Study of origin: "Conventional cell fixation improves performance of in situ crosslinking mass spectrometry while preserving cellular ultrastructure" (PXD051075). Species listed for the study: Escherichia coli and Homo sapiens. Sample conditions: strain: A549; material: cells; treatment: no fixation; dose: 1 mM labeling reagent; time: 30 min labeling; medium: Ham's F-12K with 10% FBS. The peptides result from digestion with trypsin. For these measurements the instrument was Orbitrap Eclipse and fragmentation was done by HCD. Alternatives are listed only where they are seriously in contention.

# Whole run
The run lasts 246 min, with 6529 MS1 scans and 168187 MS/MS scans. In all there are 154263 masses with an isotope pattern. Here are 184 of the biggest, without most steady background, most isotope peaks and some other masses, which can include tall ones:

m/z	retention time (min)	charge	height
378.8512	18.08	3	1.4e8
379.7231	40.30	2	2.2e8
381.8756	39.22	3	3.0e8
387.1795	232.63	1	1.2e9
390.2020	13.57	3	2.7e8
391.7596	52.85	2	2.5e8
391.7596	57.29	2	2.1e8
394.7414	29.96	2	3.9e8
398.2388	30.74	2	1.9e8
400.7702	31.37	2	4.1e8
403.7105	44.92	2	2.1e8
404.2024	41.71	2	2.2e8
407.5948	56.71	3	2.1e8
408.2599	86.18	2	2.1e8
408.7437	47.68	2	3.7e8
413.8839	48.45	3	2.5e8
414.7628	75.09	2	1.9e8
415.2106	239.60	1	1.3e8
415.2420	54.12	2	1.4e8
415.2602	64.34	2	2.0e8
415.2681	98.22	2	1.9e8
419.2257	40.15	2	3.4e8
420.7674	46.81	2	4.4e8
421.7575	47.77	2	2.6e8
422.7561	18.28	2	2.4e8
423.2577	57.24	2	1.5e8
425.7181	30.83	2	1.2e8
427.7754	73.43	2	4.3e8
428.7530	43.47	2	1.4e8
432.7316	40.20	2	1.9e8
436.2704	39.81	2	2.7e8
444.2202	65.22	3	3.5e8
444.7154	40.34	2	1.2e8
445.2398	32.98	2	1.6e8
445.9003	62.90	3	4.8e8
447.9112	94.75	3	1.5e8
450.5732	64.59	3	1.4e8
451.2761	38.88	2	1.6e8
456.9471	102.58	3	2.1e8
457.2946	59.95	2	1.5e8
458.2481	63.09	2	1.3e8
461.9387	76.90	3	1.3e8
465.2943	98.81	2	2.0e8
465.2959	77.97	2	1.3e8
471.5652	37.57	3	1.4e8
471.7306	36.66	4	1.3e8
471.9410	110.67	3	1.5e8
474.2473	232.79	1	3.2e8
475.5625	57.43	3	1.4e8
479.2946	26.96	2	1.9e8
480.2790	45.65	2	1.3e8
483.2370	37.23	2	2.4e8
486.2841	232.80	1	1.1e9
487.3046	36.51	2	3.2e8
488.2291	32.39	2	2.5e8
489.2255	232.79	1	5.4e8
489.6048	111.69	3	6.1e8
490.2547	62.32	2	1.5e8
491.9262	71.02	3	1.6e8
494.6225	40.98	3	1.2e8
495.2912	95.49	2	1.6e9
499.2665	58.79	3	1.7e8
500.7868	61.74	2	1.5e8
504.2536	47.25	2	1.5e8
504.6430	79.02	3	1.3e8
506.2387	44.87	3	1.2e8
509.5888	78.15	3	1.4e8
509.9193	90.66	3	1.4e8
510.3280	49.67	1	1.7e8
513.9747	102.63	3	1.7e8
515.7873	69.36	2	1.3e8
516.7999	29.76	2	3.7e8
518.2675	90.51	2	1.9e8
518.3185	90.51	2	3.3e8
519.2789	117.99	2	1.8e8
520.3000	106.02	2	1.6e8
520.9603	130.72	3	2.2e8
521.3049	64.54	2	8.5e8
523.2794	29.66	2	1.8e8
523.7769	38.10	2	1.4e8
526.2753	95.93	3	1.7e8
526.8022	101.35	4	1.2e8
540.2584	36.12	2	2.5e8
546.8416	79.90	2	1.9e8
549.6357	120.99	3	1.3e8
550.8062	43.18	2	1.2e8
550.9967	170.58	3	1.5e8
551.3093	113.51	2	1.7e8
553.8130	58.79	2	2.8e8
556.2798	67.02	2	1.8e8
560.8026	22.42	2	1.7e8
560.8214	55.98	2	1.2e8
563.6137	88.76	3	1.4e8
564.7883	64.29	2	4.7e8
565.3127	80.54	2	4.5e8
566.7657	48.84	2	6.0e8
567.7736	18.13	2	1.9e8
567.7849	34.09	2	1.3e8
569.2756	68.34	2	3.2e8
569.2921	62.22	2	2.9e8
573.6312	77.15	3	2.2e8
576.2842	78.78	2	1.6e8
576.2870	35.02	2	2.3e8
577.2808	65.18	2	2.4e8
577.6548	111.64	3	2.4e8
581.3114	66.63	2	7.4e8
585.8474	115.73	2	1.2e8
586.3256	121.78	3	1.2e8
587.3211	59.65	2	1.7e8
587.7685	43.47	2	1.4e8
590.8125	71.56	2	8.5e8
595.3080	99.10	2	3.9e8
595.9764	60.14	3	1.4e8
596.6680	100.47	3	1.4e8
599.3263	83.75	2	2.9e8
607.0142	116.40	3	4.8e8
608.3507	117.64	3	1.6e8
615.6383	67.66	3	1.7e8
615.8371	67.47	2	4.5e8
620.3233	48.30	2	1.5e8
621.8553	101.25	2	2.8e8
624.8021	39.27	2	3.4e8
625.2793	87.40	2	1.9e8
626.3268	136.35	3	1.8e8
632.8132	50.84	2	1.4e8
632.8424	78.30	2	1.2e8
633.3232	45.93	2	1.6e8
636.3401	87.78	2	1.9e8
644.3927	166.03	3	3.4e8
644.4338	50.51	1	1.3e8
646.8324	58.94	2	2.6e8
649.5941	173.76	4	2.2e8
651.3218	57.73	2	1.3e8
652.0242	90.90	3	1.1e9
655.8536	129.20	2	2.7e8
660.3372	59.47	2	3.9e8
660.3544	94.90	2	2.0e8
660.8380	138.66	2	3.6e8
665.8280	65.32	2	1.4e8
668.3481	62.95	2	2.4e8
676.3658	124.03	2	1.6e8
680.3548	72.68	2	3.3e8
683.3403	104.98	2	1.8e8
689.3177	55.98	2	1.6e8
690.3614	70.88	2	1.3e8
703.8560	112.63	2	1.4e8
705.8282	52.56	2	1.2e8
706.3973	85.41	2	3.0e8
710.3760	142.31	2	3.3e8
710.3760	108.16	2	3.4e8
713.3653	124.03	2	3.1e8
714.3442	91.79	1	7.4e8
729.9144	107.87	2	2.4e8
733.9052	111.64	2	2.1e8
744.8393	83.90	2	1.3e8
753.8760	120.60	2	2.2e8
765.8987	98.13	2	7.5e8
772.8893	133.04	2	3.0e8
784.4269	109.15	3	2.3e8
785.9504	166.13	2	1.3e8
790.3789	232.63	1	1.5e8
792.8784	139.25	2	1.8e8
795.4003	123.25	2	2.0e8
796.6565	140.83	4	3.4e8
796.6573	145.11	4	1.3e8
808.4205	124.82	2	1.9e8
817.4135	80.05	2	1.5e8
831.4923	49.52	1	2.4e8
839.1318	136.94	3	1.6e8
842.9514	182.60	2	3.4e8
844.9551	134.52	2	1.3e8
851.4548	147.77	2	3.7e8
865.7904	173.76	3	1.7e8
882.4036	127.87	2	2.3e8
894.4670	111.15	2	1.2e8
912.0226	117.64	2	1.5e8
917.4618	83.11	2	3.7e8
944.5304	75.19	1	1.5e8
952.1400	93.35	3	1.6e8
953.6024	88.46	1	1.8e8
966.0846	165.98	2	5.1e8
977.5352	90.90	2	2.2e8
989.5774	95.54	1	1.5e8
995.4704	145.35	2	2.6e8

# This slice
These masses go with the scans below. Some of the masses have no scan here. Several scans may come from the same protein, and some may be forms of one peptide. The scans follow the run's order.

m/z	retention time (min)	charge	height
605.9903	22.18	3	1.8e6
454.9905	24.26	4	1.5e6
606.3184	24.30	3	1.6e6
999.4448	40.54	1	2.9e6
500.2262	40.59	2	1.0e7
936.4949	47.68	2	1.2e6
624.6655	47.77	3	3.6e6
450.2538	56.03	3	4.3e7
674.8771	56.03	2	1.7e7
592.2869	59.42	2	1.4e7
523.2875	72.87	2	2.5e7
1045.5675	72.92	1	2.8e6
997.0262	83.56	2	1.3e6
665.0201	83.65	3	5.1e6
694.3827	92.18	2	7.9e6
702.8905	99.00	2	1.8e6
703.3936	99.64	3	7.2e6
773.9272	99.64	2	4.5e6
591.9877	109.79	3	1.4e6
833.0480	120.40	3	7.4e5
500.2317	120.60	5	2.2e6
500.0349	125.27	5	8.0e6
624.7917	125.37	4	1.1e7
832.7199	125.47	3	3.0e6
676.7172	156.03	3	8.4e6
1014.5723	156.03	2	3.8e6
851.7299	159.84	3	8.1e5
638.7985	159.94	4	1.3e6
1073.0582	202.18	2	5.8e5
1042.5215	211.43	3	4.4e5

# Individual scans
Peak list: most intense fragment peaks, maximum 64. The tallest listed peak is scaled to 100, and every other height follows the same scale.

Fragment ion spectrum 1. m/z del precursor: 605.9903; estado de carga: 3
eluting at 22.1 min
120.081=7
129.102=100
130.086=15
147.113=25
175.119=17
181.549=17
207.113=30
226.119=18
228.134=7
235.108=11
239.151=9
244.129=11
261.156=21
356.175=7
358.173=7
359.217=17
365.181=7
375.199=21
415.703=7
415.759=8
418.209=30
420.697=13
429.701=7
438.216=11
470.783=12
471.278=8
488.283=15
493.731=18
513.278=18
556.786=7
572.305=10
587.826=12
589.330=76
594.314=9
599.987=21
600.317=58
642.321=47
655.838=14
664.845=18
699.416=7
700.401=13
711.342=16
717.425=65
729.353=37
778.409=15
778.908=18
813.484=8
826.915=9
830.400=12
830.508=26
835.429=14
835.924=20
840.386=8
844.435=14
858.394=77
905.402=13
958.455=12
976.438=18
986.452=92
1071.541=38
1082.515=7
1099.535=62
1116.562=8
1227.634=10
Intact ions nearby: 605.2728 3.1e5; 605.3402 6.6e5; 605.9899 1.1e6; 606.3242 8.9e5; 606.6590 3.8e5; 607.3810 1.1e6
Interpretation: VRQEESEQIKTLNNK - high, 99%
Source protein: Keratin, type II cytoskeletal 7 (KRT7, P08729) (or a close relative)
Marked peaks: {"120.08": "b2-NH3²⁺", "129.10": "y1-H2O", "130.09": "y1-NH3", "147.11": "y1", "228.13": "int(LN)", "239.15": "b2-NH3", "244.13": "y2-NH3", "261.16": "y2", "356.18": "b6-H2O²⁺", "358.17": "y3-NH3", "359.22": "y6²⁺", "365.18": "b6²⁺", "375.20": "y3", "415.76": "y7²⁺", "420.70": "b7-H2O²⁺", "429.70": "b7²⁺", "470.78": "y8-H2O²⁺", "471.28": "y8-NH3²⁺", "488.28": "y4", "493.73": "b8²⁺", "513.28": "b4", "572.31": "y5-NH3", "587.83": "y10²⁺", "589.33": "y5", "599.99": "precursor-H2O³⁺", "600.32": "precursor-NH3³⁺", "642.32": "b5", "655.84": "b11-H2O²⁺", "664.85": "b11²⁺", "699.42": "y6-H2O", "700.40": "y6-NH3", "711.34": "b6-H2O", "717.43": "y6", "729.35": "b6", "778.41": "b13²⁺", "778.91": "b13²⁺ M+1", "813.48": "y7-NH3", "826.92": "b14-NH3²⁺", "830.40": "a7", "830.51": "y7", "835.43": "b14²⁺", "835.92": "b14²⁺ M+1", "840.39": "b7-H2O", "858.39": "b7", "958.46": "a8", "986.45": "b8", "1071.54": "a9", "1082.52": "b9-NH3", "1099.54": "b9", "1227.63": "b10"}

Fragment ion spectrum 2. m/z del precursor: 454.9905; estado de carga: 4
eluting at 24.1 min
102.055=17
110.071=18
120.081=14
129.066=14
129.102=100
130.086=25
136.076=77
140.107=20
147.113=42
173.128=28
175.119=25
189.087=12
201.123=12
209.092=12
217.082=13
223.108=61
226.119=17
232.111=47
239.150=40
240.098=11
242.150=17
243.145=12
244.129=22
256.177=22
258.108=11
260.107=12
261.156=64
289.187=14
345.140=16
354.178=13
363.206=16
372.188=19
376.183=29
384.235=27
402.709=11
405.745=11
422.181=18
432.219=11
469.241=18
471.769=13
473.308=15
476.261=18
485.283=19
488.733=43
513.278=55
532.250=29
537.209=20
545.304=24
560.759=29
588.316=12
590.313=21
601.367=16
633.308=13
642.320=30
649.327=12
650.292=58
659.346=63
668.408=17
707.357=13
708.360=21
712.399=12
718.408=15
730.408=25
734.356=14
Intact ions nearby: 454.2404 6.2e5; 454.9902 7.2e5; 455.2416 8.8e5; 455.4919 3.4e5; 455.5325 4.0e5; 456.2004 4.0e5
Against scan 1, this peptide measures about 0.98 Da heavier. Shared peaks include scan 1's b4, b5, y1 and y2. Shifted by that mass, divided by the ion's charge: scan 1's y3 to 376.18, y5 to 590.31, y6 to 718.41, y10²⁺ to 588.32.
Interpretation: VRQEESEQIKTLN(+0.98)NK - high, 98%
Source protein: Keratin, type II cytoskeletal 7 (KRT7, P08729) (or a close relative)
Marked peaks: {"102.06": "imm E", "120.08": "b2-NH3²⁺", "129.10": "y1-H2O", "130.09": "y1-NH3", "147.11": "y1", "239.15": "b2-NH3", "243.15": "y2-H2O", "244.13": "y2-NH3", "256.18": "b2", "261.16": "y2", "345.14": "int(SEQ)", "376.18": "y3", "384.24": "b3", "471.77": "y8-NH3²⁺", "485.28": "a4", "513.28": "b4", "588.32": "y10²⁺", "590.31": "y5", "642.32": "b5", "708.36": "y12-H2O²⁺", "718.41": "y6"}

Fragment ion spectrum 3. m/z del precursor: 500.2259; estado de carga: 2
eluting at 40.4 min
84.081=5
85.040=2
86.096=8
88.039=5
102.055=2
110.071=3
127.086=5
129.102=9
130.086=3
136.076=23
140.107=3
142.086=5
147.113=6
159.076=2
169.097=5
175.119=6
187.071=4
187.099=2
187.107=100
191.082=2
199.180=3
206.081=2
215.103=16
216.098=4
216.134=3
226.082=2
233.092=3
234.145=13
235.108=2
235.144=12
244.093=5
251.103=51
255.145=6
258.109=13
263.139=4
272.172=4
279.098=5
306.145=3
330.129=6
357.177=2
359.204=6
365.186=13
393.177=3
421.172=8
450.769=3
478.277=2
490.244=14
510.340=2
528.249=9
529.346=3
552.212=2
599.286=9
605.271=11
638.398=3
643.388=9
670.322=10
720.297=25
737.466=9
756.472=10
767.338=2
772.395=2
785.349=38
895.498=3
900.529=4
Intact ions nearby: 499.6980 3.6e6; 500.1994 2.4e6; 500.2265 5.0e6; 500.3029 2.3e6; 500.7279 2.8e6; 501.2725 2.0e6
Interpretation: DVDAAYMSK - high, 99%
Source protein: Keratin, type II cytoskeletal 7 (KRT7, P08729) (or a close relative)
Marked peaks: {"84.08": "imm K-NH3", "88.04": "a1", "129.10": "y1-H2O", "130.09": "y1-NH3", "136.08": "imm Y", "147.11": "y1", "159.08": "int(DA-CO)", "187.07": "int(DA)", "187.11": "a2", "215.10": "b2", "216.13": "y2-H2O", "234.15": "y2", "235.11": "int(AY)", "258.11": "int(DAA)", "306.15": "int(AAY)", "330.13": "b3", "357.18": "int(VDAA)", "365.19": "y3", "393.18": "y7²⁺", "421.17": "int(DAAY)", "528.25": "y4", "599.29": "y5", "670.32": "y6", "767.34": "y7-H2O", "785.35": "y7"}
Likely co-fragmented peptide: DYDDMSPR/2 at m/z 499.70, with y1 175.12, y2 272.17, b2 279.10, y3 359.20, y4 490.24, y5 605.27, y6 720.30

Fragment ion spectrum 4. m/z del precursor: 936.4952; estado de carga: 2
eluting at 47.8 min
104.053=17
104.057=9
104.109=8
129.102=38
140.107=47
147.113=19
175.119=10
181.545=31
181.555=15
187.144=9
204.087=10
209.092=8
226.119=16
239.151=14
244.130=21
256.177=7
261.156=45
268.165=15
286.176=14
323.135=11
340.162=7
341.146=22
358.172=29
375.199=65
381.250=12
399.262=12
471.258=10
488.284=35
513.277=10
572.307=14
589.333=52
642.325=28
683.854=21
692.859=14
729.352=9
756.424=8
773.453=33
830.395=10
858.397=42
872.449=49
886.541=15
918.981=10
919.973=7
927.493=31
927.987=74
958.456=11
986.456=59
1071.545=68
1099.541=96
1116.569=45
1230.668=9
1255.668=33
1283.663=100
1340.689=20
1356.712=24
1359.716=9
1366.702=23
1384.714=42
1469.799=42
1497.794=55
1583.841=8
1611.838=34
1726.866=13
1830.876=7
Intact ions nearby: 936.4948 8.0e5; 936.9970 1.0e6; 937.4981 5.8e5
Relative to scan 1, the neutral mass is about 56.03 Da heavier. Recurring here: scan 1's b7, b8, b9, y1, y2, y3, y4 and y5. Moved by the same mass, divided by the ion's charge: that scan's b10 to 1283.66, b11²⁺ to 692.86, y6 to 773.45, y7 to 886.54.
Interpretation: VRQEESEQIK(+56.03)TLNNK - fairly high, 90%
Source protein: Keratin, type II cytoskeletal 7 (KRT7, P08729) (or a close relative)
Marked peaks: {"129.10": "y1-H2O", "147.11": "y1", "239.15": "b2-NH3", "244.13": "y2-NH3", "256.18": "b2", "261.16": "y2", "268.17": "int(K(+56.03)T-H2O)", "286.18": "int(K(+56.03)T)", "358.17": "y3-NH3", "375.20": "y3", "381.25": "int(IK(+56.03)T-H2O)", "399.26": "int(IK(+56.03)T)", "471.26": "y4-NH3", "488.28": "y4", "513.28": "b4", "572.31": "y5-NH3", "589.33": "y5", "642.33": "b5", "683.85": "b11-H2O²⁺", "692.86": "b11²⁺", "729.35": "b6", "756.42": "y6-NH3", "773.45": "y6", "858.40": "b7", "886.54": "y7", "927.49": "precursor-H2O²⁺", "927.99": "precursor-NH3²⁺", "958.46": "a8", "986.46": "b8", "1071.55": "a9", "1099.54": "b9", "1230.67": "y10", "1255.67": "a10", "1283.66": "b10", "1356.71": "a11", "1359.72": "y11", "1366.70": "b11-H2O", "1384.71": "b11", "1469.80": "a12", "1497.79": "b12", "1583.84": "a13", "1611.84": "b13"}

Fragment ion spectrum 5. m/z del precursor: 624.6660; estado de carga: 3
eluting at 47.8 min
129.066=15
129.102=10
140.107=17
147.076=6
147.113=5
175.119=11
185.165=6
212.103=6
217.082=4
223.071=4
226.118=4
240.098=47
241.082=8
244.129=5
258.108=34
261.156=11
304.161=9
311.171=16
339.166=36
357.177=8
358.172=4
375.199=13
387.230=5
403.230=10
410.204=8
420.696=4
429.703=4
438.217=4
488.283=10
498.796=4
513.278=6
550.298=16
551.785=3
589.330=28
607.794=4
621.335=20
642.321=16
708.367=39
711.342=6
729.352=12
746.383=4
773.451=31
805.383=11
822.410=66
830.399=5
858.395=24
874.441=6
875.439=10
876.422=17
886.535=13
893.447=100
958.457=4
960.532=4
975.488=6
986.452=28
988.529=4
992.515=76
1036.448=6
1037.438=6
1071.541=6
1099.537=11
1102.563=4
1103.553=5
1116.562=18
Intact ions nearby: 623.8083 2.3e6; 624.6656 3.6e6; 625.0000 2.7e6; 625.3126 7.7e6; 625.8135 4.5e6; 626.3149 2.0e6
Same neutral mass as scan 4, at another charge and at about the same time. Shared peaks include scan 4's b9, y1, y2, y3, y4, y5, y6 and y7.
Interpretation: VRQEESEQIK(+56.03)TLNNK - fairly high, 90%
Source protein: Keratin, type II cytoskeletal 7 (KRT7, P08729) (or a close relative)
Marked peaks: {"129.10": "y1-H2O", "147.11": "y1", "244.13": "y2-NH3", "261.16": "y2", "358.17": "y3-NH3", "375.20": "y3", "387.23": "y6²⁺", "420.70": "b7-H2O²⁺", "429.70": "b7²⁺", "488.28": "y4", "498.80": "y8-H2O²⁺", "513.28": "b4", "589.33": "y5", "642.32": "b5", "711.34": "b6-H2O", "729.35": "b6", "773.45": "y6", "830.40": "a7", "858.40": "b7", "886.54": "y7", "958.46": "a8", "986.45": "b8", "1071.54": "a9", "1099.54": "b9"}

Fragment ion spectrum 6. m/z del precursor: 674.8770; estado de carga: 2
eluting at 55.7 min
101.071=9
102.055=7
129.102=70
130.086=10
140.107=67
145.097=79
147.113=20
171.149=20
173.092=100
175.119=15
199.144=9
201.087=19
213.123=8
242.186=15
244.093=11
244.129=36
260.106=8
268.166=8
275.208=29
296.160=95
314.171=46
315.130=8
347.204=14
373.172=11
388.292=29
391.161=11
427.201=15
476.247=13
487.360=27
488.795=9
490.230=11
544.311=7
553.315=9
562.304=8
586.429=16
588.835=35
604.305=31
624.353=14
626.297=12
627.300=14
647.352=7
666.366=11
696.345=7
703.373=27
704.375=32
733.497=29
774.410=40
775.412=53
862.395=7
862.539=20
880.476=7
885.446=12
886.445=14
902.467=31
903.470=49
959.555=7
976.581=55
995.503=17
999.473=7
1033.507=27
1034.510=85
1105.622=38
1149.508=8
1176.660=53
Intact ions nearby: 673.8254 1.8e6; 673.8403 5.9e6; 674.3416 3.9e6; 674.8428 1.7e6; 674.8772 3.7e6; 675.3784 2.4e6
Interpretation: TAAENEFVVLKK - high, 99%
Source protein: Keratin, type II cytoskeletal 7 (KRT7, P08729) (or a close relative)
Marked peaks: {"102.06": "imm E", "129.10": "y1-H2O", "130.09": "y1-NH3", "145.10": "a2", "147.11": "y1", "171.15": "int(VV-CO)", "173.09": "b2", "199.14": "int(VV)", "201.09": "int(AE)", "242.19": "int(LK)", "244.09": "int(EN)", "244.13": "b3", "275.21": "y2", "315.13": "int(AEN)", "373.17": "b4", "388.29": "y3", "391.16": "int(NEF)", "487.36": "y4", "488.80": "y8²⁺", "490.23": "int(NEFV)", "544.31": "y9-H2O²⁺", "553.32": "y9²⁺", "586.43": "y5", "588.84": "y10²⁺", "624.35": "y11²⁺", "666.37": "precursor-NH3²⁺", "733.50": "y6", "862.40": "b8", "862.54": "y7", "959.56": "y8-NH3", "976.58": "y8", "1105.62": "y9", "1176.66": "y10"}

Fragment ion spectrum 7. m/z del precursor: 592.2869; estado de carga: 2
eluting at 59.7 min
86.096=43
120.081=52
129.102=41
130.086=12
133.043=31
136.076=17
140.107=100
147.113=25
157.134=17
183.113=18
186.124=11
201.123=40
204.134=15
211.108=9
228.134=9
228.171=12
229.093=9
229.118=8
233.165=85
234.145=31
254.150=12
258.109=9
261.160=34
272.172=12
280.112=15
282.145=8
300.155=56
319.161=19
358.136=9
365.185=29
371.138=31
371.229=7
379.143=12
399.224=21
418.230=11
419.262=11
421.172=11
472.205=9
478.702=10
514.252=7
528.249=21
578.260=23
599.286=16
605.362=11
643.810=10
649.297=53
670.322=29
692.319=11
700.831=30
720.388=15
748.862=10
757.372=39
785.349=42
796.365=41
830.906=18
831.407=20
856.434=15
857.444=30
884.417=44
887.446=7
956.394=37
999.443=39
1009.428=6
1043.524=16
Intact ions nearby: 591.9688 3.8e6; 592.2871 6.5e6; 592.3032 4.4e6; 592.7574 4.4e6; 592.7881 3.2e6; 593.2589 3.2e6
Compared with scan 3, this peptide measures about 184.12 Da heavier. The peaks in common include that scan's y1, y2, y3, y4, y5, y6 and y7. Shifted by that mass: scan 3's b2 to 399.22 (b3 here), b3 to 514.25 (b4 here).
Interpretation: K(+56.03)DVDAAYMSK - medium, 80%; (+56.03)-KDVDAAYMSK - very low, 5%
Too few site-determining ions to place the modification firmly.
Source protein: Keratin, type II cytoskeletal 7 (KRT7, P08729) (or a close relative)
Marked peaks under the best match: {"129.10": "y1-H2O", "130.09": "y1-NH3", "136.08": "imm Y", "147.11": "y1", "157.13": "a1", "234.15": "y2", "258.11": "int(DAA)", "282.15": "b2-H2O", "300.16": "b2", "365.19": "y3", "371.23": "a3", "399.22": "b3", "421.17": "int(DAAY)", "514.25": "b4", "528.25": "y4", "599.29": "y5", "670.32": "y6", "785.35": "y7", "884.42": "y8", "999.44": "y9"}

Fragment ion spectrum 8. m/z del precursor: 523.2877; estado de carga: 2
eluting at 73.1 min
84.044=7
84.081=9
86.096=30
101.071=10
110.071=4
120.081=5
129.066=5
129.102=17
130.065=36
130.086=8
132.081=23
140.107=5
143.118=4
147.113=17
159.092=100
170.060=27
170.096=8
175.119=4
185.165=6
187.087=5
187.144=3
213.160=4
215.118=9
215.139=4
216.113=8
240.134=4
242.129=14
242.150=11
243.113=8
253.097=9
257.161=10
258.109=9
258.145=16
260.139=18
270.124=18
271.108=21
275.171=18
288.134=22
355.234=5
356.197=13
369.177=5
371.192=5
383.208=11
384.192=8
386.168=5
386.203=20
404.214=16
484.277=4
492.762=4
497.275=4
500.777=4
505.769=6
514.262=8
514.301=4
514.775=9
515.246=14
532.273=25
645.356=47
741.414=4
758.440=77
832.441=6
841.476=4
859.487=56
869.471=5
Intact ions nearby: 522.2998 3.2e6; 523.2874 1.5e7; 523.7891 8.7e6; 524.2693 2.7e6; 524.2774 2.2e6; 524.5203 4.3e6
Interpretation: WTLLQEQK - high, 99%
Source protein: Keratin, type II cytoskeletal 7 (KRT7, P08729) (or a close relative)
Marked peaks: {"84.04": "imm E-H2O", "84.08": "imm K-NH3", "86.10": "imm L/I", "101.07": "imm Q", "129.10": "y1-H2O", "130.09": "y1-NH3", "147.11": "y1", "159.09": "imm W", "187.14": "int(TL-CO)", "215.14": "int(TL)", "242.15": "int(LQ)", "257.16": "y2-H2O", "258.11": "int(QE)", "258.15": "y2-NH3", "260.14": "a2", "270.12": "b2-H2O", "275.17": "y2", "288.13": "b2", "355.23": "int(LLQ)", "371.19": "int(LQE)", "383.21": "b3-H2O", "386.17": "int(QEQ)", "386.20": "y3-H2O", "404.21": "y3", "484.28": "int(LLQE)", "514.26": "y4-H2O", "514.30": "b4", "514.78": "precursor-NH3²⁺", "515.25": "y4-NH3", "532.27": "y4", "645.36": "y5", "741.41": "y6-NH3", "758.44": "y6", "841.48": "y7-H2O", "859.49": "y7"}

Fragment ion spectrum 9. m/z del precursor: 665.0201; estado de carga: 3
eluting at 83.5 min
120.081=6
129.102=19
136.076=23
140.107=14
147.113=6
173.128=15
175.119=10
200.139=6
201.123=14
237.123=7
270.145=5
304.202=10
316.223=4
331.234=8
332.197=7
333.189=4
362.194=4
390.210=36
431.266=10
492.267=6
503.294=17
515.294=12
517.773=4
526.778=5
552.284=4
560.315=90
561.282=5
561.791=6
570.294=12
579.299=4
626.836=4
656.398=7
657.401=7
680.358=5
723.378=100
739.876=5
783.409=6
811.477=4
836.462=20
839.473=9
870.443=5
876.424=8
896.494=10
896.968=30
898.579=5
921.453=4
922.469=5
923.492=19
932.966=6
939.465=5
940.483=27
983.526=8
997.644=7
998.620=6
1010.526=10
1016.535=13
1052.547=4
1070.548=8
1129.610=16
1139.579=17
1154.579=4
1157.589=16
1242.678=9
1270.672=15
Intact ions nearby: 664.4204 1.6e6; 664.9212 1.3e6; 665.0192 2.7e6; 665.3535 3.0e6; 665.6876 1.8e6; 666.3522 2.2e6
Interpretation: LSSARPGGLGSSSLYGLGASR - high, 99%
Source protein: Keratin, type II cytoskeletal 7 (KRT7, P08729) (or a close relative)
Marked peaks: {"136.08": "imm Y", "173.13": "a2", "175.12": "y1", "201.12": "b2", "270.15": "b3-H2O", "333.19": "y3", "362.19": "y7²⁺", "390.21": "y4", "492.27": "b11²⁺", "503.29": "y5", "515.29": "b5", "526.78": "b12-H2O²⁺", "560.32": "y6", "570.29": "b13-H2O²⁺", "579.30": "b13²⁺", "626.84": "b14-H2O²⁺", "723.38": "y7", "811.48": "a9", "836.46": "y8", "839.47": "b9", "896.49": "b10", "896.97": "y19²⁺", "923.49": "y9", "940.48": "y20²⁺", "983.53": "b11", "1010.53": "y10", "1052.55": "b12-H2O", "1139.58": "b13-H2O", "1154.58": "y12", "1157.59": "b13", "1242.68": "a14", "1270.67": "b14"}

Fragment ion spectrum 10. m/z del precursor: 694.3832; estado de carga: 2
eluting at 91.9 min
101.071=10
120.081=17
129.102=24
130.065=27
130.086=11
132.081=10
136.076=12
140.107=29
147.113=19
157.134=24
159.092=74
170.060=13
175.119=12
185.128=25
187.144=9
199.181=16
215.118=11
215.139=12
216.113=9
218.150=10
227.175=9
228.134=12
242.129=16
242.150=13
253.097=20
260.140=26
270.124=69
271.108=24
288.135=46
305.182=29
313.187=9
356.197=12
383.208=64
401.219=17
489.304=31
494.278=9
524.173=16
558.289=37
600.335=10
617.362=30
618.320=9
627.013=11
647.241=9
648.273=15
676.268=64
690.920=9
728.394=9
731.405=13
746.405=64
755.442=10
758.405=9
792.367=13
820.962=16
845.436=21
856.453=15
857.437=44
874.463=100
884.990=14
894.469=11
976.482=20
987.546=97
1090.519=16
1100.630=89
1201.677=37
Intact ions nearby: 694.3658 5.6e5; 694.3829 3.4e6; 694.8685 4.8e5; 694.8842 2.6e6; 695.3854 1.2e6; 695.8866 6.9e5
Compared with scan 8, this peptide measures about 342.19 Da heavier. Shared peaks include scan 8's b2 and y1. Shifted by that mass: scan 8's y2 to 617.36 (y5 here), y3 to 746.41 (y6 here), y4 to 874.46 (y7 here), y5 to 987.55 (y8 here), y6 to 1100.63 (y9 here).
Interpretation: WTLLQEQK(+56.03)SAK - fairly high, 90%
Source protein: Keratin, type II cytoskeletal 7 (KRT7, P08729) (or a close relative)
Marked peaks: {"101.07": "imm Q", "129.10": "y1-H2O", "130.09": "y1-NH3", "147.11": "y1", "159.09": "imm W", "187.14": "int(TL-CO)", "199.18": "int(LL-CO)", "215.14": "int(TL)", "218.15": "y2", "227.18": "int(LL)", "242.15": "int(LQ)", "260.14": "a2", "270.12": "b2-H2O", "288.14": "b2", "305.18": "y3", "313.19": "int(QK(+56.03))", "383.21": "b3-H2O", "401.22": "b3", "489.30": "y4", "494.28": "y8²⁺", "600.34": "y5-NH3", "617.36": "y5", "728.39": "y6-H2O", "746.41": "y6", "856.45": "y7-H2O", "857.44": "y7-NH3", "874.46": "y7", "987.55": "y8", "1100.63": "y9", "1201.68": "y10"}

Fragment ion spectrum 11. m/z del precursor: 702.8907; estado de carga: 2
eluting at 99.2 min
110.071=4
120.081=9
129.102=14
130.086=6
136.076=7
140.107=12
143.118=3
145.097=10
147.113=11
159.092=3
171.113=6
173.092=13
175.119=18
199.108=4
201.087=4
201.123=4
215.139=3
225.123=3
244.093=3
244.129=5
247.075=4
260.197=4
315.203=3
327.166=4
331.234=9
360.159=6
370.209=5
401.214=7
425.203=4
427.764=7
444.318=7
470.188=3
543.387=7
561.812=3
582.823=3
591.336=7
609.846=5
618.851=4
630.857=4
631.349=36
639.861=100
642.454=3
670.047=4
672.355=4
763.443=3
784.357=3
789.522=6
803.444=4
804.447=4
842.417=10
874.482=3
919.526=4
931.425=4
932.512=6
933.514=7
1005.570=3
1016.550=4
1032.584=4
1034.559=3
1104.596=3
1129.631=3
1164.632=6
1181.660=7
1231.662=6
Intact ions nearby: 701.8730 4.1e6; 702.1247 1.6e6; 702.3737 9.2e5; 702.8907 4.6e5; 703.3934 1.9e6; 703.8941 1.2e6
Compared with scan 6, this peptide measures about 56.03 Da heavier. Shared peaks include that scan's b2, b3 and y1. Shifted by that mass: scan 6's y2 to 331.23, y3 to 444.32, y4 to 543.39, y5 to 642.45, y6 to 789.52.
Interpretation: TAAENEFVVLK(+56.03)K - fairly high, 90%
Source protein: Keratin, type II cytoskeletal 7 (KRT7, P08729) (or a close relative)
Marked peaks: {"120.08": "imm F", "129.10": "y1-H2O", "130.09": "y1-NH3", "145.10": "a2", "147.11": "y1", "173.09": "b2", "244.13": "b3", "331.23": "y2", "444.32": "y3", "470.19": "b5-NH3", "543.39": "y4", "642.45": "y5", "789.52": "y6"}

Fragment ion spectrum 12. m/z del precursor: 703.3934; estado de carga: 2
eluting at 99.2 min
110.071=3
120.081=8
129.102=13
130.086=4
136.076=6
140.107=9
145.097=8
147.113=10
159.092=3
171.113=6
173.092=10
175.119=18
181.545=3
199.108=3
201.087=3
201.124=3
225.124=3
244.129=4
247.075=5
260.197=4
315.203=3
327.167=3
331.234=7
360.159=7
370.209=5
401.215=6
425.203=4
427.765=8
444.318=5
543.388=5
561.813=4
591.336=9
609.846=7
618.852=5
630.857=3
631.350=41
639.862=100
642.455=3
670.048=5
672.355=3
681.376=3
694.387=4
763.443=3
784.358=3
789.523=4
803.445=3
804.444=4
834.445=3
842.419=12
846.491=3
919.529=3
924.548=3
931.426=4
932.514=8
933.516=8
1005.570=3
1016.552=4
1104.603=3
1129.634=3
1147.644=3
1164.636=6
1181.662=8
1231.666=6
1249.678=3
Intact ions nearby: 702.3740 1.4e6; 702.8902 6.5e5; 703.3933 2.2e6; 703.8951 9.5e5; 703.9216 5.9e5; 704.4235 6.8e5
Interpretation: TAAENEFVVLK(+56.03)K at M+1 - medium, 75%; something else - very low, 25%
Source protein: Keratin, type II cytoskeletal 7 (KRT7, P08729) (or a close relative), if the peptide is right
Marked peaks: {"120.08": "imm F", "129.10": "y1-H2O", "130.09": "y1-NH3", "145.10": "a2", "147.11": "y1", "173.09": "b2", "244.13": "b3", "331.23": "y2", "444.32": "y3", "543.39": "y4", "642.46": "y5", "789.52": "y6"}

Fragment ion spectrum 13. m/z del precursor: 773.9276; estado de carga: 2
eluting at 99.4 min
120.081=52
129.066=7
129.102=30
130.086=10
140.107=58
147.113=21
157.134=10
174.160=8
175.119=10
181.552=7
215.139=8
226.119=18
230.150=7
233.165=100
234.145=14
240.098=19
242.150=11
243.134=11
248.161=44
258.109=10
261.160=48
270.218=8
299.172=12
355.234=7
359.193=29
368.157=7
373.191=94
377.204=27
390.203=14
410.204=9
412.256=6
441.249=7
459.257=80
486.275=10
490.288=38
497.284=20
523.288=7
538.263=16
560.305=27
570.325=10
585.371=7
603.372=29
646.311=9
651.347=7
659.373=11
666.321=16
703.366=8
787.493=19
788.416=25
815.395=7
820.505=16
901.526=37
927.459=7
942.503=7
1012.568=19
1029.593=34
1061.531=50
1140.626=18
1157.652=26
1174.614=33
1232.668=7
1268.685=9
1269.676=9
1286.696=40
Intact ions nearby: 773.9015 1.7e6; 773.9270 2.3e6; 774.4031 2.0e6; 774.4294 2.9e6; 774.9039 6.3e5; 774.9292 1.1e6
Interpretation: FLEQQNK(+56.03)LLETK - fairly high, 90%
Source protein: Keratin, type II cytoskeletal 7 (KRT7, P08729) (or a close relative)
Marked peaks: {"120.08": "imm F", "129.10": "y1-H2O", "130.09": "y1-NH3", "147.11": "y1", "215.14": "int(LE-CO)", "230.15": "y2-H2O", "233.17": "a2", "240.10": "int(EQ-H2O)", "243.13": "int(LE)", "248.16": "y2", "258.11": "int(EQ)", "261.16": "b2", "299.17": "int(NK(+56.03))", "359.19": "y3-H2O", "377.20": "y3", "390.20": "b3", "412.26": "int(NK(+56.03)L)", "490.29": "y4", "570.33": "y9-H2O²⁺", "603.37": "y5", "787.49": "y6", "927.46": "b7-NH3", "1012.57": "y8-NH3", "1029.59": "y8", "1140.63": "y9-NH3", "1157.65": "y9", "1268.69": "y10-H2O", "1269.68": "y10-NH3", "1286.70": "y10"}

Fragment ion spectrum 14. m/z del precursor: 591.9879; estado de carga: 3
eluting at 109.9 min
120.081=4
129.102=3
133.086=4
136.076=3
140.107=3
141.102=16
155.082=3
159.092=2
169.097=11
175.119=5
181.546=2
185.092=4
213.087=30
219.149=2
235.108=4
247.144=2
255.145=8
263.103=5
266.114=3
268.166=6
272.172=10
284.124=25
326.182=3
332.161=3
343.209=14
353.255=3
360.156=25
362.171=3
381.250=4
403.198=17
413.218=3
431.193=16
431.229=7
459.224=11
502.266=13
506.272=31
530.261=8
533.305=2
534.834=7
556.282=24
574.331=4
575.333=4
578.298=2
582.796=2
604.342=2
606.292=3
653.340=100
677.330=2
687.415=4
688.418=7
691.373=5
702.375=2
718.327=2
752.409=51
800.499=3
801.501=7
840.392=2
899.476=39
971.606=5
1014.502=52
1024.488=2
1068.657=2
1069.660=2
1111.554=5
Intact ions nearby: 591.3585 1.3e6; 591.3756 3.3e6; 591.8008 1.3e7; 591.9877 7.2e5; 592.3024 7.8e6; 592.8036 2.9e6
Interpretation: WTLLQEQK(+56.03)SAK(+56.03)SSR - very low, 30%; something else - medium, 70%
Source protein: Keratin, type II cytoskeletal 7 (KRT7, P08729) (or a close relative), if the peptide is right
Marked peaks: {"159.09": "imm W", "175.12": "y1", "332.16": "y3-NH3", "533.31": "y4", "604.34": "y5", "691.37": "y6"}

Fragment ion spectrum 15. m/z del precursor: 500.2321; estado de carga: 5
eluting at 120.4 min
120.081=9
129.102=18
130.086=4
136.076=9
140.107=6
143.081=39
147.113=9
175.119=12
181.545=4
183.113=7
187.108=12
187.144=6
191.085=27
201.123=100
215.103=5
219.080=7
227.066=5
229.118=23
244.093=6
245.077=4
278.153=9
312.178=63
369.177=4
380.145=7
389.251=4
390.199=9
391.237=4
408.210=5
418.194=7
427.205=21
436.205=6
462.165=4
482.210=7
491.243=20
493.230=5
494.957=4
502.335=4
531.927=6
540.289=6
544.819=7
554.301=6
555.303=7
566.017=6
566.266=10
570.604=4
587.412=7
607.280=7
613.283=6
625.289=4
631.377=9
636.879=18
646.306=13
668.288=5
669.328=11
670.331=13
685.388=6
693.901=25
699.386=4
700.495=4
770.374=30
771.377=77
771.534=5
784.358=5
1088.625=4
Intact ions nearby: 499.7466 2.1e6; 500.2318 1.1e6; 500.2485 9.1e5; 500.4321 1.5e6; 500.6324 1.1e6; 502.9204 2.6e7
Interpretation: SMQDVVEDFKNKYEDEIN(+0.98)HR - high, 99%
Source protein: Keratin, type II cytoskeletal 7 (KRT7, P08729) (or a close relative)
Marked peaks: {"120.08": "imm F", "136.08": "imm Y", "175.12": "y1", "191.09": "a2", "219.08": "b2", "312.18": "y2", "427.21": "y3", "462.17": "b4", "531.93": "y12³⁺", "540.29": "y4", "613.28": "y14³⁺", "646.31": "y15³⁺", "669.33": "y5", "784.36": "y6"}

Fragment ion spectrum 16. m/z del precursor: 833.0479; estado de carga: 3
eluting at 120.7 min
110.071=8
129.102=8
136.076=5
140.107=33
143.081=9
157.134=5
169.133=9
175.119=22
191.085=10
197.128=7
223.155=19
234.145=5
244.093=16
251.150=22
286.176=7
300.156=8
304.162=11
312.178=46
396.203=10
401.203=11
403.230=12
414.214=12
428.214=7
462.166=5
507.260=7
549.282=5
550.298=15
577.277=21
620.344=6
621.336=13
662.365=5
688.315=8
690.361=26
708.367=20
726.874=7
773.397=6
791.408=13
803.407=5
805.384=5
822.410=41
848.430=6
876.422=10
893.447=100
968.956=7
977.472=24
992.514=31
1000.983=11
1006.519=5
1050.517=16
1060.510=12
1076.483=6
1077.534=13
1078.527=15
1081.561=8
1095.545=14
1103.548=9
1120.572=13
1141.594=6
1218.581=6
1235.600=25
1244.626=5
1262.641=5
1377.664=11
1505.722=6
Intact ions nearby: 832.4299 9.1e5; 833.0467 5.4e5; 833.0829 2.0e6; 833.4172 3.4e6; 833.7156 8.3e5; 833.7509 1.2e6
Same neutral mass as scan 15, in a different charge state and at about the same time. Recurring here: that scan's b4, y1 and y2.
Interpretation: SMQDVVEDFKNKYEDEIN(+0.98)HR - medium, 80%; something else - very low, 20%
Source protein: Keratin, type II cytoskeletal 7 (KRT7, P08729) (or a close relative), if the peptide is right
Marked peaks: {"110.07": "imm H", "136.08": "imm Y", "175.12": "y1", "191.09": "a2", "312.18": "y2", "462.17": "b4", "968.96": "y15²⁺"}

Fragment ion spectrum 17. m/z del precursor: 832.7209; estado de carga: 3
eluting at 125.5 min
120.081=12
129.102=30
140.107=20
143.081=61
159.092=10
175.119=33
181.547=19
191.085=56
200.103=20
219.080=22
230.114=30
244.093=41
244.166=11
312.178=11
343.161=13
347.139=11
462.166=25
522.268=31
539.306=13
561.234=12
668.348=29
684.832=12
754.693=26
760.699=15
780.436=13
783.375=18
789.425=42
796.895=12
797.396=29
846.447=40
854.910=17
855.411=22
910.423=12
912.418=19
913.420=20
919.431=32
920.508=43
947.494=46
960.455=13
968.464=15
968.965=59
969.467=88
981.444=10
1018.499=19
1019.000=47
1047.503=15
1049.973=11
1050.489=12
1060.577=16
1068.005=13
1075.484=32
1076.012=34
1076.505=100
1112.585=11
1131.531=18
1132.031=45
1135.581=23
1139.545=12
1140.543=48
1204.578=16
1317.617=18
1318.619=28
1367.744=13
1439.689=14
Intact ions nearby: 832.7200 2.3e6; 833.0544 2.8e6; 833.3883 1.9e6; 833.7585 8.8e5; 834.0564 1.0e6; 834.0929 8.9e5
Compared with scan 15, the neutral mass is about 0.98 Da lighter. Shared peaks include that scan's b2, b4, y1 and y2. Shifted by that mass: scan 15's y4 to 539.31, y5 to 668.35, y6 to 783.38.
Interpretation: SMQDVVEDFKNKYEDEINHR - high, 99%
Source protein: Keratin, type II cytoskeletal 7 (KRT7, P08729) (or a close relative)
Marked peaks: {"120.08": "imm F", "175.12": "y1", "191.09": "a2", "219.08": "b2", "312.18": "y2", "343.16": "int(QDV)", "347.14": "b3", "462.17": "b4", "539.31": "y4", "561.23": "b5", "668.35": "y5", "783.38": "y6", "796.90": "y12²⁺", "910.42": "y14-NH3²⁺", "912.42": "y7", "913.42": "y7 M+1", "968.46": "y15²⁺", "1075.48": "y8", "1139.55": "y18²⁺", "1317.62": "y10", "1318.62": "y10 M+1"}

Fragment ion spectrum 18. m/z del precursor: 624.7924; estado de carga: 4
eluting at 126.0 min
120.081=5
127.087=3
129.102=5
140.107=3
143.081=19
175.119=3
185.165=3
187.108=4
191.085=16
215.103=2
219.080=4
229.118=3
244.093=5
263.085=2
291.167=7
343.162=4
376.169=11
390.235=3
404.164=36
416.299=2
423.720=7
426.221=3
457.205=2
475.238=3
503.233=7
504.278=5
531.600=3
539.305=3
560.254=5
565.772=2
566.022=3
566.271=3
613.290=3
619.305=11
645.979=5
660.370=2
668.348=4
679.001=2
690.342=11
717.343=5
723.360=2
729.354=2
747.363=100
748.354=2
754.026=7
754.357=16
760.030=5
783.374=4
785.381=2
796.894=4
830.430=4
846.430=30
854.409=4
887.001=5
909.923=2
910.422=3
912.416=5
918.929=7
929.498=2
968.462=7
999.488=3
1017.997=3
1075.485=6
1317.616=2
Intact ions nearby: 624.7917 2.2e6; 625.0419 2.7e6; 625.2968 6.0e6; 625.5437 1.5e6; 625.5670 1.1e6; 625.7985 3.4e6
The same neutral mass as scan 17, at another charge and at about the same time. Recurring here: scan 17's y4, y5, y6, y7, y8, y10, y12²⁺ and y15²⁺.
Interpretation: SMQDVVEDFKNKYEDEINHR - high, 99%
Source protein: Keratin, type II cytoskeletal 7 (KRT7, P08729) (or a close relative)
Marked peaks: {"120.08": "imm F", "175.12": "y1", "191.09": "a2", "219.08": "b2", "343.16": "int(QDV)", "426.22": "y3", "531.60": "y12³⁺", "539.31": "y4", "645.98": "y15³⁺", "668.35": "y5", "679.00": "y16³⁺", "717.34": "y17³⁺", "723.36": "y11²⁺", "760.03": "y18³⁺", "783.37": "y6", "796.89": "y12²⁺", "854.41": "y13²⁺", "909.92": "y14-H2O²⁺", "910.42": "y14-NH3²⁺", "912.42": "y7", "918.93": "y14²⁺", "968.46": "y15²⁺", "1018.00": "y16²⁺", "1075.49": "y8", "1317.62": "y10"}

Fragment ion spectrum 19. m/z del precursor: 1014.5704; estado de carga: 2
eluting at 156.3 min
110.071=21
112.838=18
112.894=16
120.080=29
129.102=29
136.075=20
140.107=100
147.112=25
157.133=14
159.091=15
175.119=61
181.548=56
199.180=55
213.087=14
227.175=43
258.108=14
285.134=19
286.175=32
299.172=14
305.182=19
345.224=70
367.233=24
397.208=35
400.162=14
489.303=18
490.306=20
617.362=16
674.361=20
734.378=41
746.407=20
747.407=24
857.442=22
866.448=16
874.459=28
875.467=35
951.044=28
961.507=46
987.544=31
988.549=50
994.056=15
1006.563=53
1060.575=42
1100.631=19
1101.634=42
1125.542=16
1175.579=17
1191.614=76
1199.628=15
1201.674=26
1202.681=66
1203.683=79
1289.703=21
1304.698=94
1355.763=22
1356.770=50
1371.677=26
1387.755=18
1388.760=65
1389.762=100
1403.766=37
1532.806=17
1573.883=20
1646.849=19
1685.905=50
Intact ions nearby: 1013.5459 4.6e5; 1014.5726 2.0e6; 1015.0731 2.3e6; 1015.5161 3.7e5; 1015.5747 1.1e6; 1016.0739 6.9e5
Compared with scan 10, this peptide measures about 640.37 Da heavier. The peaks in common include that scan's y3, y4, y5, y6, y7, y8, y9 and y10.
Interpretation: LLETK(+56.03)WTLLQEQK(+56.03)SAK - fairly high, 90%
Source protein: Keratin, type II cytoskeletal 7 (KRT7, P08729) (or a close relative)
Marked peaks: {"129.10": "y1-H2O", "147.11": "y1", "159.09": "imm W", "199.18": "a2", "227.18": "b2", "305.18": "y3", "489.30": "y4", "617.36": "y5", "746.41": "y6", "857.44": "y7-NH3", "874.46": "y7", "987.54": "y8", "1100.63": "y9", "1201.67": "y10", "1387.76": "y11"}

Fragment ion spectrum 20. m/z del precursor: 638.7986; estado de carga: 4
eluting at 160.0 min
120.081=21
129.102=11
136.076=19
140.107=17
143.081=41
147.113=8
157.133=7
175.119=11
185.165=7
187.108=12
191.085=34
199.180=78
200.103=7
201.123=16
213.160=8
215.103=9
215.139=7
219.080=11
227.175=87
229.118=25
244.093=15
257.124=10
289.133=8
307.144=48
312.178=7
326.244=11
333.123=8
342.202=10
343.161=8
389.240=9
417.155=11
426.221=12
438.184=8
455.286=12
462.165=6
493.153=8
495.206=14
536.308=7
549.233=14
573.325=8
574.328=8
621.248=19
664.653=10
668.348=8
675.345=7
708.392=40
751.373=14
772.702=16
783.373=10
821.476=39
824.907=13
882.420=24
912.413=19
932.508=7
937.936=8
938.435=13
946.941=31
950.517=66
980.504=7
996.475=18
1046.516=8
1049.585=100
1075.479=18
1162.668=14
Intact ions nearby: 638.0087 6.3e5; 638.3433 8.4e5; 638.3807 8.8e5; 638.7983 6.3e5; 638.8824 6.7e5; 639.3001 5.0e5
Relative to scan 17, this peptide measures about 56.02 Da heavier. Shared peaks include scan 17's b2, b4, y1, y2, y5, y6, y7 and y8. Shifted by that mass, divided by the ion's charge: scan 17's y12²⁺ to 824.91, y15²⁺ to 996.48.
Interpretation: SMQDVVEDFK(+56.03)NKYEDEINHR - low, 60%; SMQDVVEDFKNK(+56.03)YEDEINHR - very low, 25%
Too few site-determining ions to place the modification firmly.
Source protein: Keratin, type II cytoskeletal 7 (KRT7, P08729) (or a close relative)
Marked peaks under the best match: {"120.08": "imm F", "136.08": "imm Y", "175.12": "y1", "191.09": "a2", "219.08": "b2", "312.18": "y2", "343.16": "int(QDV)", "426.22": "y3", "462.17": "b4", "664.65": "y15³⁺", "668.35": "y5", "751.37": "y11²⁺", "783.37": "y6", "824.91": "y12²⁺", "882.42": "y13²⁺", "912.41": "y7", "937.94": "y14-H2O²⁺", "938.44": "y14-NH3²⁺", "946.94": "y14²⁺", "996.48": "y15²⁺", "1075.48": "y8"}

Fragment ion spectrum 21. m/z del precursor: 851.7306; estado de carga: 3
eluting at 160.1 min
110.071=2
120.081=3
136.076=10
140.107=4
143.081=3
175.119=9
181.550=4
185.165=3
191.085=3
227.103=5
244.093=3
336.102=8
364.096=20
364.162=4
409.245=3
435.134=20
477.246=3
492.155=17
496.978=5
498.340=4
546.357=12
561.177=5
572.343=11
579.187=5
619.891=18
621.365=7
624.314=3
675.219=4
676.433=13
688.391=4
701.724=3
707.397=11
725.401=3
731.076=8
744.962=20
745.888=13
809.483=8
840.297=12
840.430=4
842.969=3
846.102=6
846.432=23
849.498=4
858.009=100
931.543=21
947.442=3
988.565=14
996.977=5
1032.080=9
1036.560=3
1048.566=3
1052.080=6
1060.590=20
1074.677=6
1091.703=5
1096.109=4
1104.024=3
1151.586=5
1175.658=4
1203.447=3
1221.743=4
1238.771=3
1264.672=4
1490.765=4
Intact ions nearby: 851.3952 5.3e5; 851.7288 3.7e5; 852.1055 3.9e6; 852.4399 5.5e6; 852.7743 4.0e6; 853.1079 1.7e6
Interpretation: SMQDVVEDFKNK(+56.03)YEDEINHR at M+1 - very low, 20%; SMQDVVEDFK(+56.03)NKYEDEINHR at M+1 - very low, 15%; something else - medium, 65%
Too few site-determining ions to place the modification firmly.
Source protein: Keratin, type II cytoskeletal 7 (KRT7, P08729) (or a close relative), if the peptide is right
Marked peaks under the best match: {"110.07": "imm H", "120.08": "imm F", "136.08": "imm Y", "175.12": "y1", "191.09": "a2"}

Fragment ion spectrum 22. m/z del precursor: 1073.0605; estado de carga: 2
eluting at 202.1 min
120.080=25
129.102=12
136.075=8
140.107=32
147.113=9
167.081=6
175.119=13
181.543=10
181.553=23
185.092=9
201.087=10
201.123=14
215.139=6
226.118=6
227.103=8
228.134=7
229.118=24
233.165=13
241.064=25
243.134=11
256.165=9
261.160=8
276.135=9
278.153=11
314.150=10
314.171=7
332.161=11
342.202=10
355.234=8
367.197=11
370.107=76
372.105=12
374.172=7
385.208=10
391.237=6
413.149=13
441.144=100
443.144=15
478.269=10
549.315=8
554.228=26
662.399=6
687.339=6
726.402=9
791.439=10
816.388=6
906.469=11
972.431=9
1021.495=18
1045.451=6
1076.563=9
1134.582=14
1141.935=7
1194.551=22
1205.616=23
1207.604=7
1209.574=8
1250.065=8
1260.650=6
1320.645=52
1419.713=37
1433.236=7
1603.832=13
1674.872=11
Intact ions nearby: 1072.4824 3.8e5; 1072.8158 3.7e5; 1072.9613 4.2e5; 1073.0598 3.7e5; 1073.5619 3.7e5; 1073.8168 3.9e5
Interpretation: VELEAK(+57.02)VDALNDEINFLR - low, 55%; VELEAKVD(+57.02)ALNDEINFLR - very low, 10%; something else - very low, 35%
Too few site-determining ions to place the modification firmly.
Source protein: Keratin, type II cytoskeletal 7 (KRT7, P08729) (or a close relative), if the peptide is right
Marked peaks under the best match: {"120.08": "imm F", "175.12": "y1", "201.12": "a2", "229.12": "b2", "342.20": "b3", "549.32": "y4", "662.40": "y5", "791.44": "y6", "906.47": "y7", "1603.83": "y13", "1674.87": "y14"}

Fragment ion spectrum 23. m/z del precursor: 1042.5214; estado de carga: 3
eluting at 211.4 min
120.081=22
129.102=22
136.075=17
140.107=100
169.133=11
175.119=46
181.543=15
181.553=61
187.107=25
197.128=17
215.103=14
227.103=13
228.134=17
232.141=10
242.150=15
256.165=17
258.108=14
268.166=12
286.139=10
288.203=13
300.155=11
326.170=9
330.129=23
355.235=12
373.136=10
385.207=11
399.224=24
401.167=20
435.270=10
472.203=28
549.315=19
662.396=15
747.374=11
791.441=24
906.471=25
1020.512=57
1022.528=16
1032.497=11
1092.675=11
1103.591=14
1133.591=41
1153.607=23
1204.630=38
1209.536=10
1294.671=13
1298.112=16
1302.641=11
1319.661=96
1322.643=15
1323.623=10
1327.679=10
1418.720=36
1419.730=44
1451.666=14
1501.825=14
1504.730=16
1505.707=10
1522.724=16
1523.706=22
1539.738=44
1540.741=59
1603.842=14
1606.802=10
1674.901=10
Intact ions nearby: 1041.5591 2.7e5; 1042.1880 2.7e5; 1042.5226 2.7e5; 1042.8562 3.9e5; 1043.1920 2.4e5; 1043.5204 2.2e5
Interpretation: DVDAAYMSKVELEAK(+56.03)VDALNDEINFLR at M+1 - fairly high, 90%
Source protein: Keratin, type II cytoskeletal 7 (KRT7, P08729) (or a close relative)
Marked peaks: {"120.08": "imm F", "136.08": "imm Y", "175.12": "y1", "187.11": "a2", "215.10": "b2", "228.13": "int(LN)", "256.17": "int(AK(+56.03))", "258.11": "int(DAA)", "286.14": "int(VDA)", "288.20": "y2", "300.16": "int(DAL)", "330.13": "b3", "355.24": "int(AK(+56.03)V)", "385.21": "int(EAK(+56.03))", "399.22": "int(K(+56.03)VD)", "401.17": "b4", "435.27": "y3", "472.20": "b5", "549.32": "y4", "662.40": "y5", "791.44": "y6", "906.47": "y7", "1020.51": "y8", "1133.59": "y9", "1204.63": "y10", "1209.54": "b11", "1302.64": "y11-NH3", "1319.66": "y11", "1322.64": "b12", "1418.72": "y12", "1419.73": "y12 M+1", "1451.67": "b13", "1522.72": "b14"}

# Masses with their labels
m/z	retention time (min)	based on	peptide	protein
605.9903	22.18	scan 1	VRQEESEQIKTLNNK	KRT7 (or a close relative)
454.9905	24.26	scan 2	VRQEESEQIKTLN(+0.98)NK	KRT7 (or a close relative)
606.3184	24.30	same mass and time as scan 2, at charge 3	VRQEESEQIKTLN(+0.98)NK	KRT7 (or a close relative)
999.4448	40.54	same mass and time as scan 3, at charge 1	DVDAAYMSK	KRT7 (or a close relative)
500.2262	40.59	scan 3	DVDAAYMSK	KRT7 (or a close relative)
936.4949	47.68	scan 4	VRQEESEQIK(+56.03)TLNNK	KRT7 (or a close relative)
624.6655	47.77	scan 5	VRQEESEQIK(+56.03)TLNNK	KRT7 (or a close relative)
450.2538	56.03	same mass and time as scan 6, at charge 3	TAAENEFVVLKK	KRT7 (or a close relative)
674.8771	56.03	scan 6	TAAENEFVVLKK	KRT7 (or a close relative)
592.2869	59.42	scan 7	K(+56.03)DVDAAYMSK (site uncertain)	KRT7 (or a close relative)
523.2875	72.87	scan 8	WTLLQEQK	KRT7 (or a close relative)
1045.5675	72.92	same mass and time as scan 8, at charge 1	WTLLQEQK	KRT7 (or a close relative)
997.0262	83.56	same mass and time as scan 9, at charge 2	LSSARPGGLGSSSLYGLGASR	KRT7 (or a close relative)
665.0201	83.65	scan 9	LSSARPGGLGSSSLYGLGASR	KRT7 (or a close relative)
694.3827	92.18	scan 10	WTLLQEQK(+56.03)SAK	KRT7 (or a close relative)
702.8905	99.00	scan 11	TAAENEFVVLK(+56.03)K	KRT7 (or a close relative)
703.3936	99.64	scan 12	TAAENEFVVLK(+56.03)K at M+1 (uncertain)	KRT7 (or a close relative), if the peptide is right
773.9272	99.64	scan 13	FLEQQNK(+56.03)LLETK	KRT7 (or a close relative)
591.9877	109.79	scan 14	WTLLQEQK(+56.03)SAK(+56.03)SSR (only a guess)	KRT7 (or a close relative), if the peptide is right
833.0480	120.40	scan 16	SMQDVVEDFKNKYEDEIN(+0.98)HR (uncertain)	KRT7 (or a close relative), if the peptide is right
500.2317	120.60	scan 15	SMQDVVEDFKNKYEDEIN(+0.98)HR	KRT7 (or a close relative)
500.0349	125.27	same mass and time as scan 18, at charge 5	SMQDVVEDFKNKYEDEINHR	KRT7 (or a close relative)
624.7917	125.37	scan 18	SMQDVVEDFKNKYEDEINHR	KRT7 (or a close relative)
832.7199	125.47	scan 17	SMQDVVEDFKNKYEDEINHR	KRT7 (or a close relative)
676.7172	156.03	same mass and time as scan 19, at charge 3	LLETK(+56.03)WTLLQEQK(+56.03)SAK	KRT7 (or a close relative)
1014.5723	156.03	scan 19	LLETK(+56.03)WTLLQEQK(+56.03)SAK	KRT7 (or a close relative)
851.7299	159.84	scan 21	SMQDVVEDFKNK(+56.03)YEDEINHR at M+1 (only a guess)	KRT7 (or a close relative), if the peptide is right
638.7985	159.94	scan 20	SMQDVVEDFK(+56.03)NKYEDEINHR (site uncertain)	KRT7 (or a close relative)
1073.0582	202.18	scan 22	VELEAK(+57.02)VDALNDEINFLR (uncertain)	KRT7 (or a close relative), if the peptide is right
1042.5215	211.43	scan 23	DVDAAYMSKVELEAK(+56.03)VDALNDEINFLR at M+1	KRT7 (or a close relative)

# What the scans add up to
- Scans 1, 2, 3, 4, 5, 6, 7, 8, 9, 10, 11, 13, 15, 17, 18, 19, 20 and 23: 11 peptides of Keratin, type II cytoskeletal 7 (KRT7, P08729). These scans cover residues 26-46, 87-101, 111-133 and 168-226 of its 469 residues. 2 of the peptides could also come from a close relative. Scans 12, 14, 16, 21 and 22 may belong here too.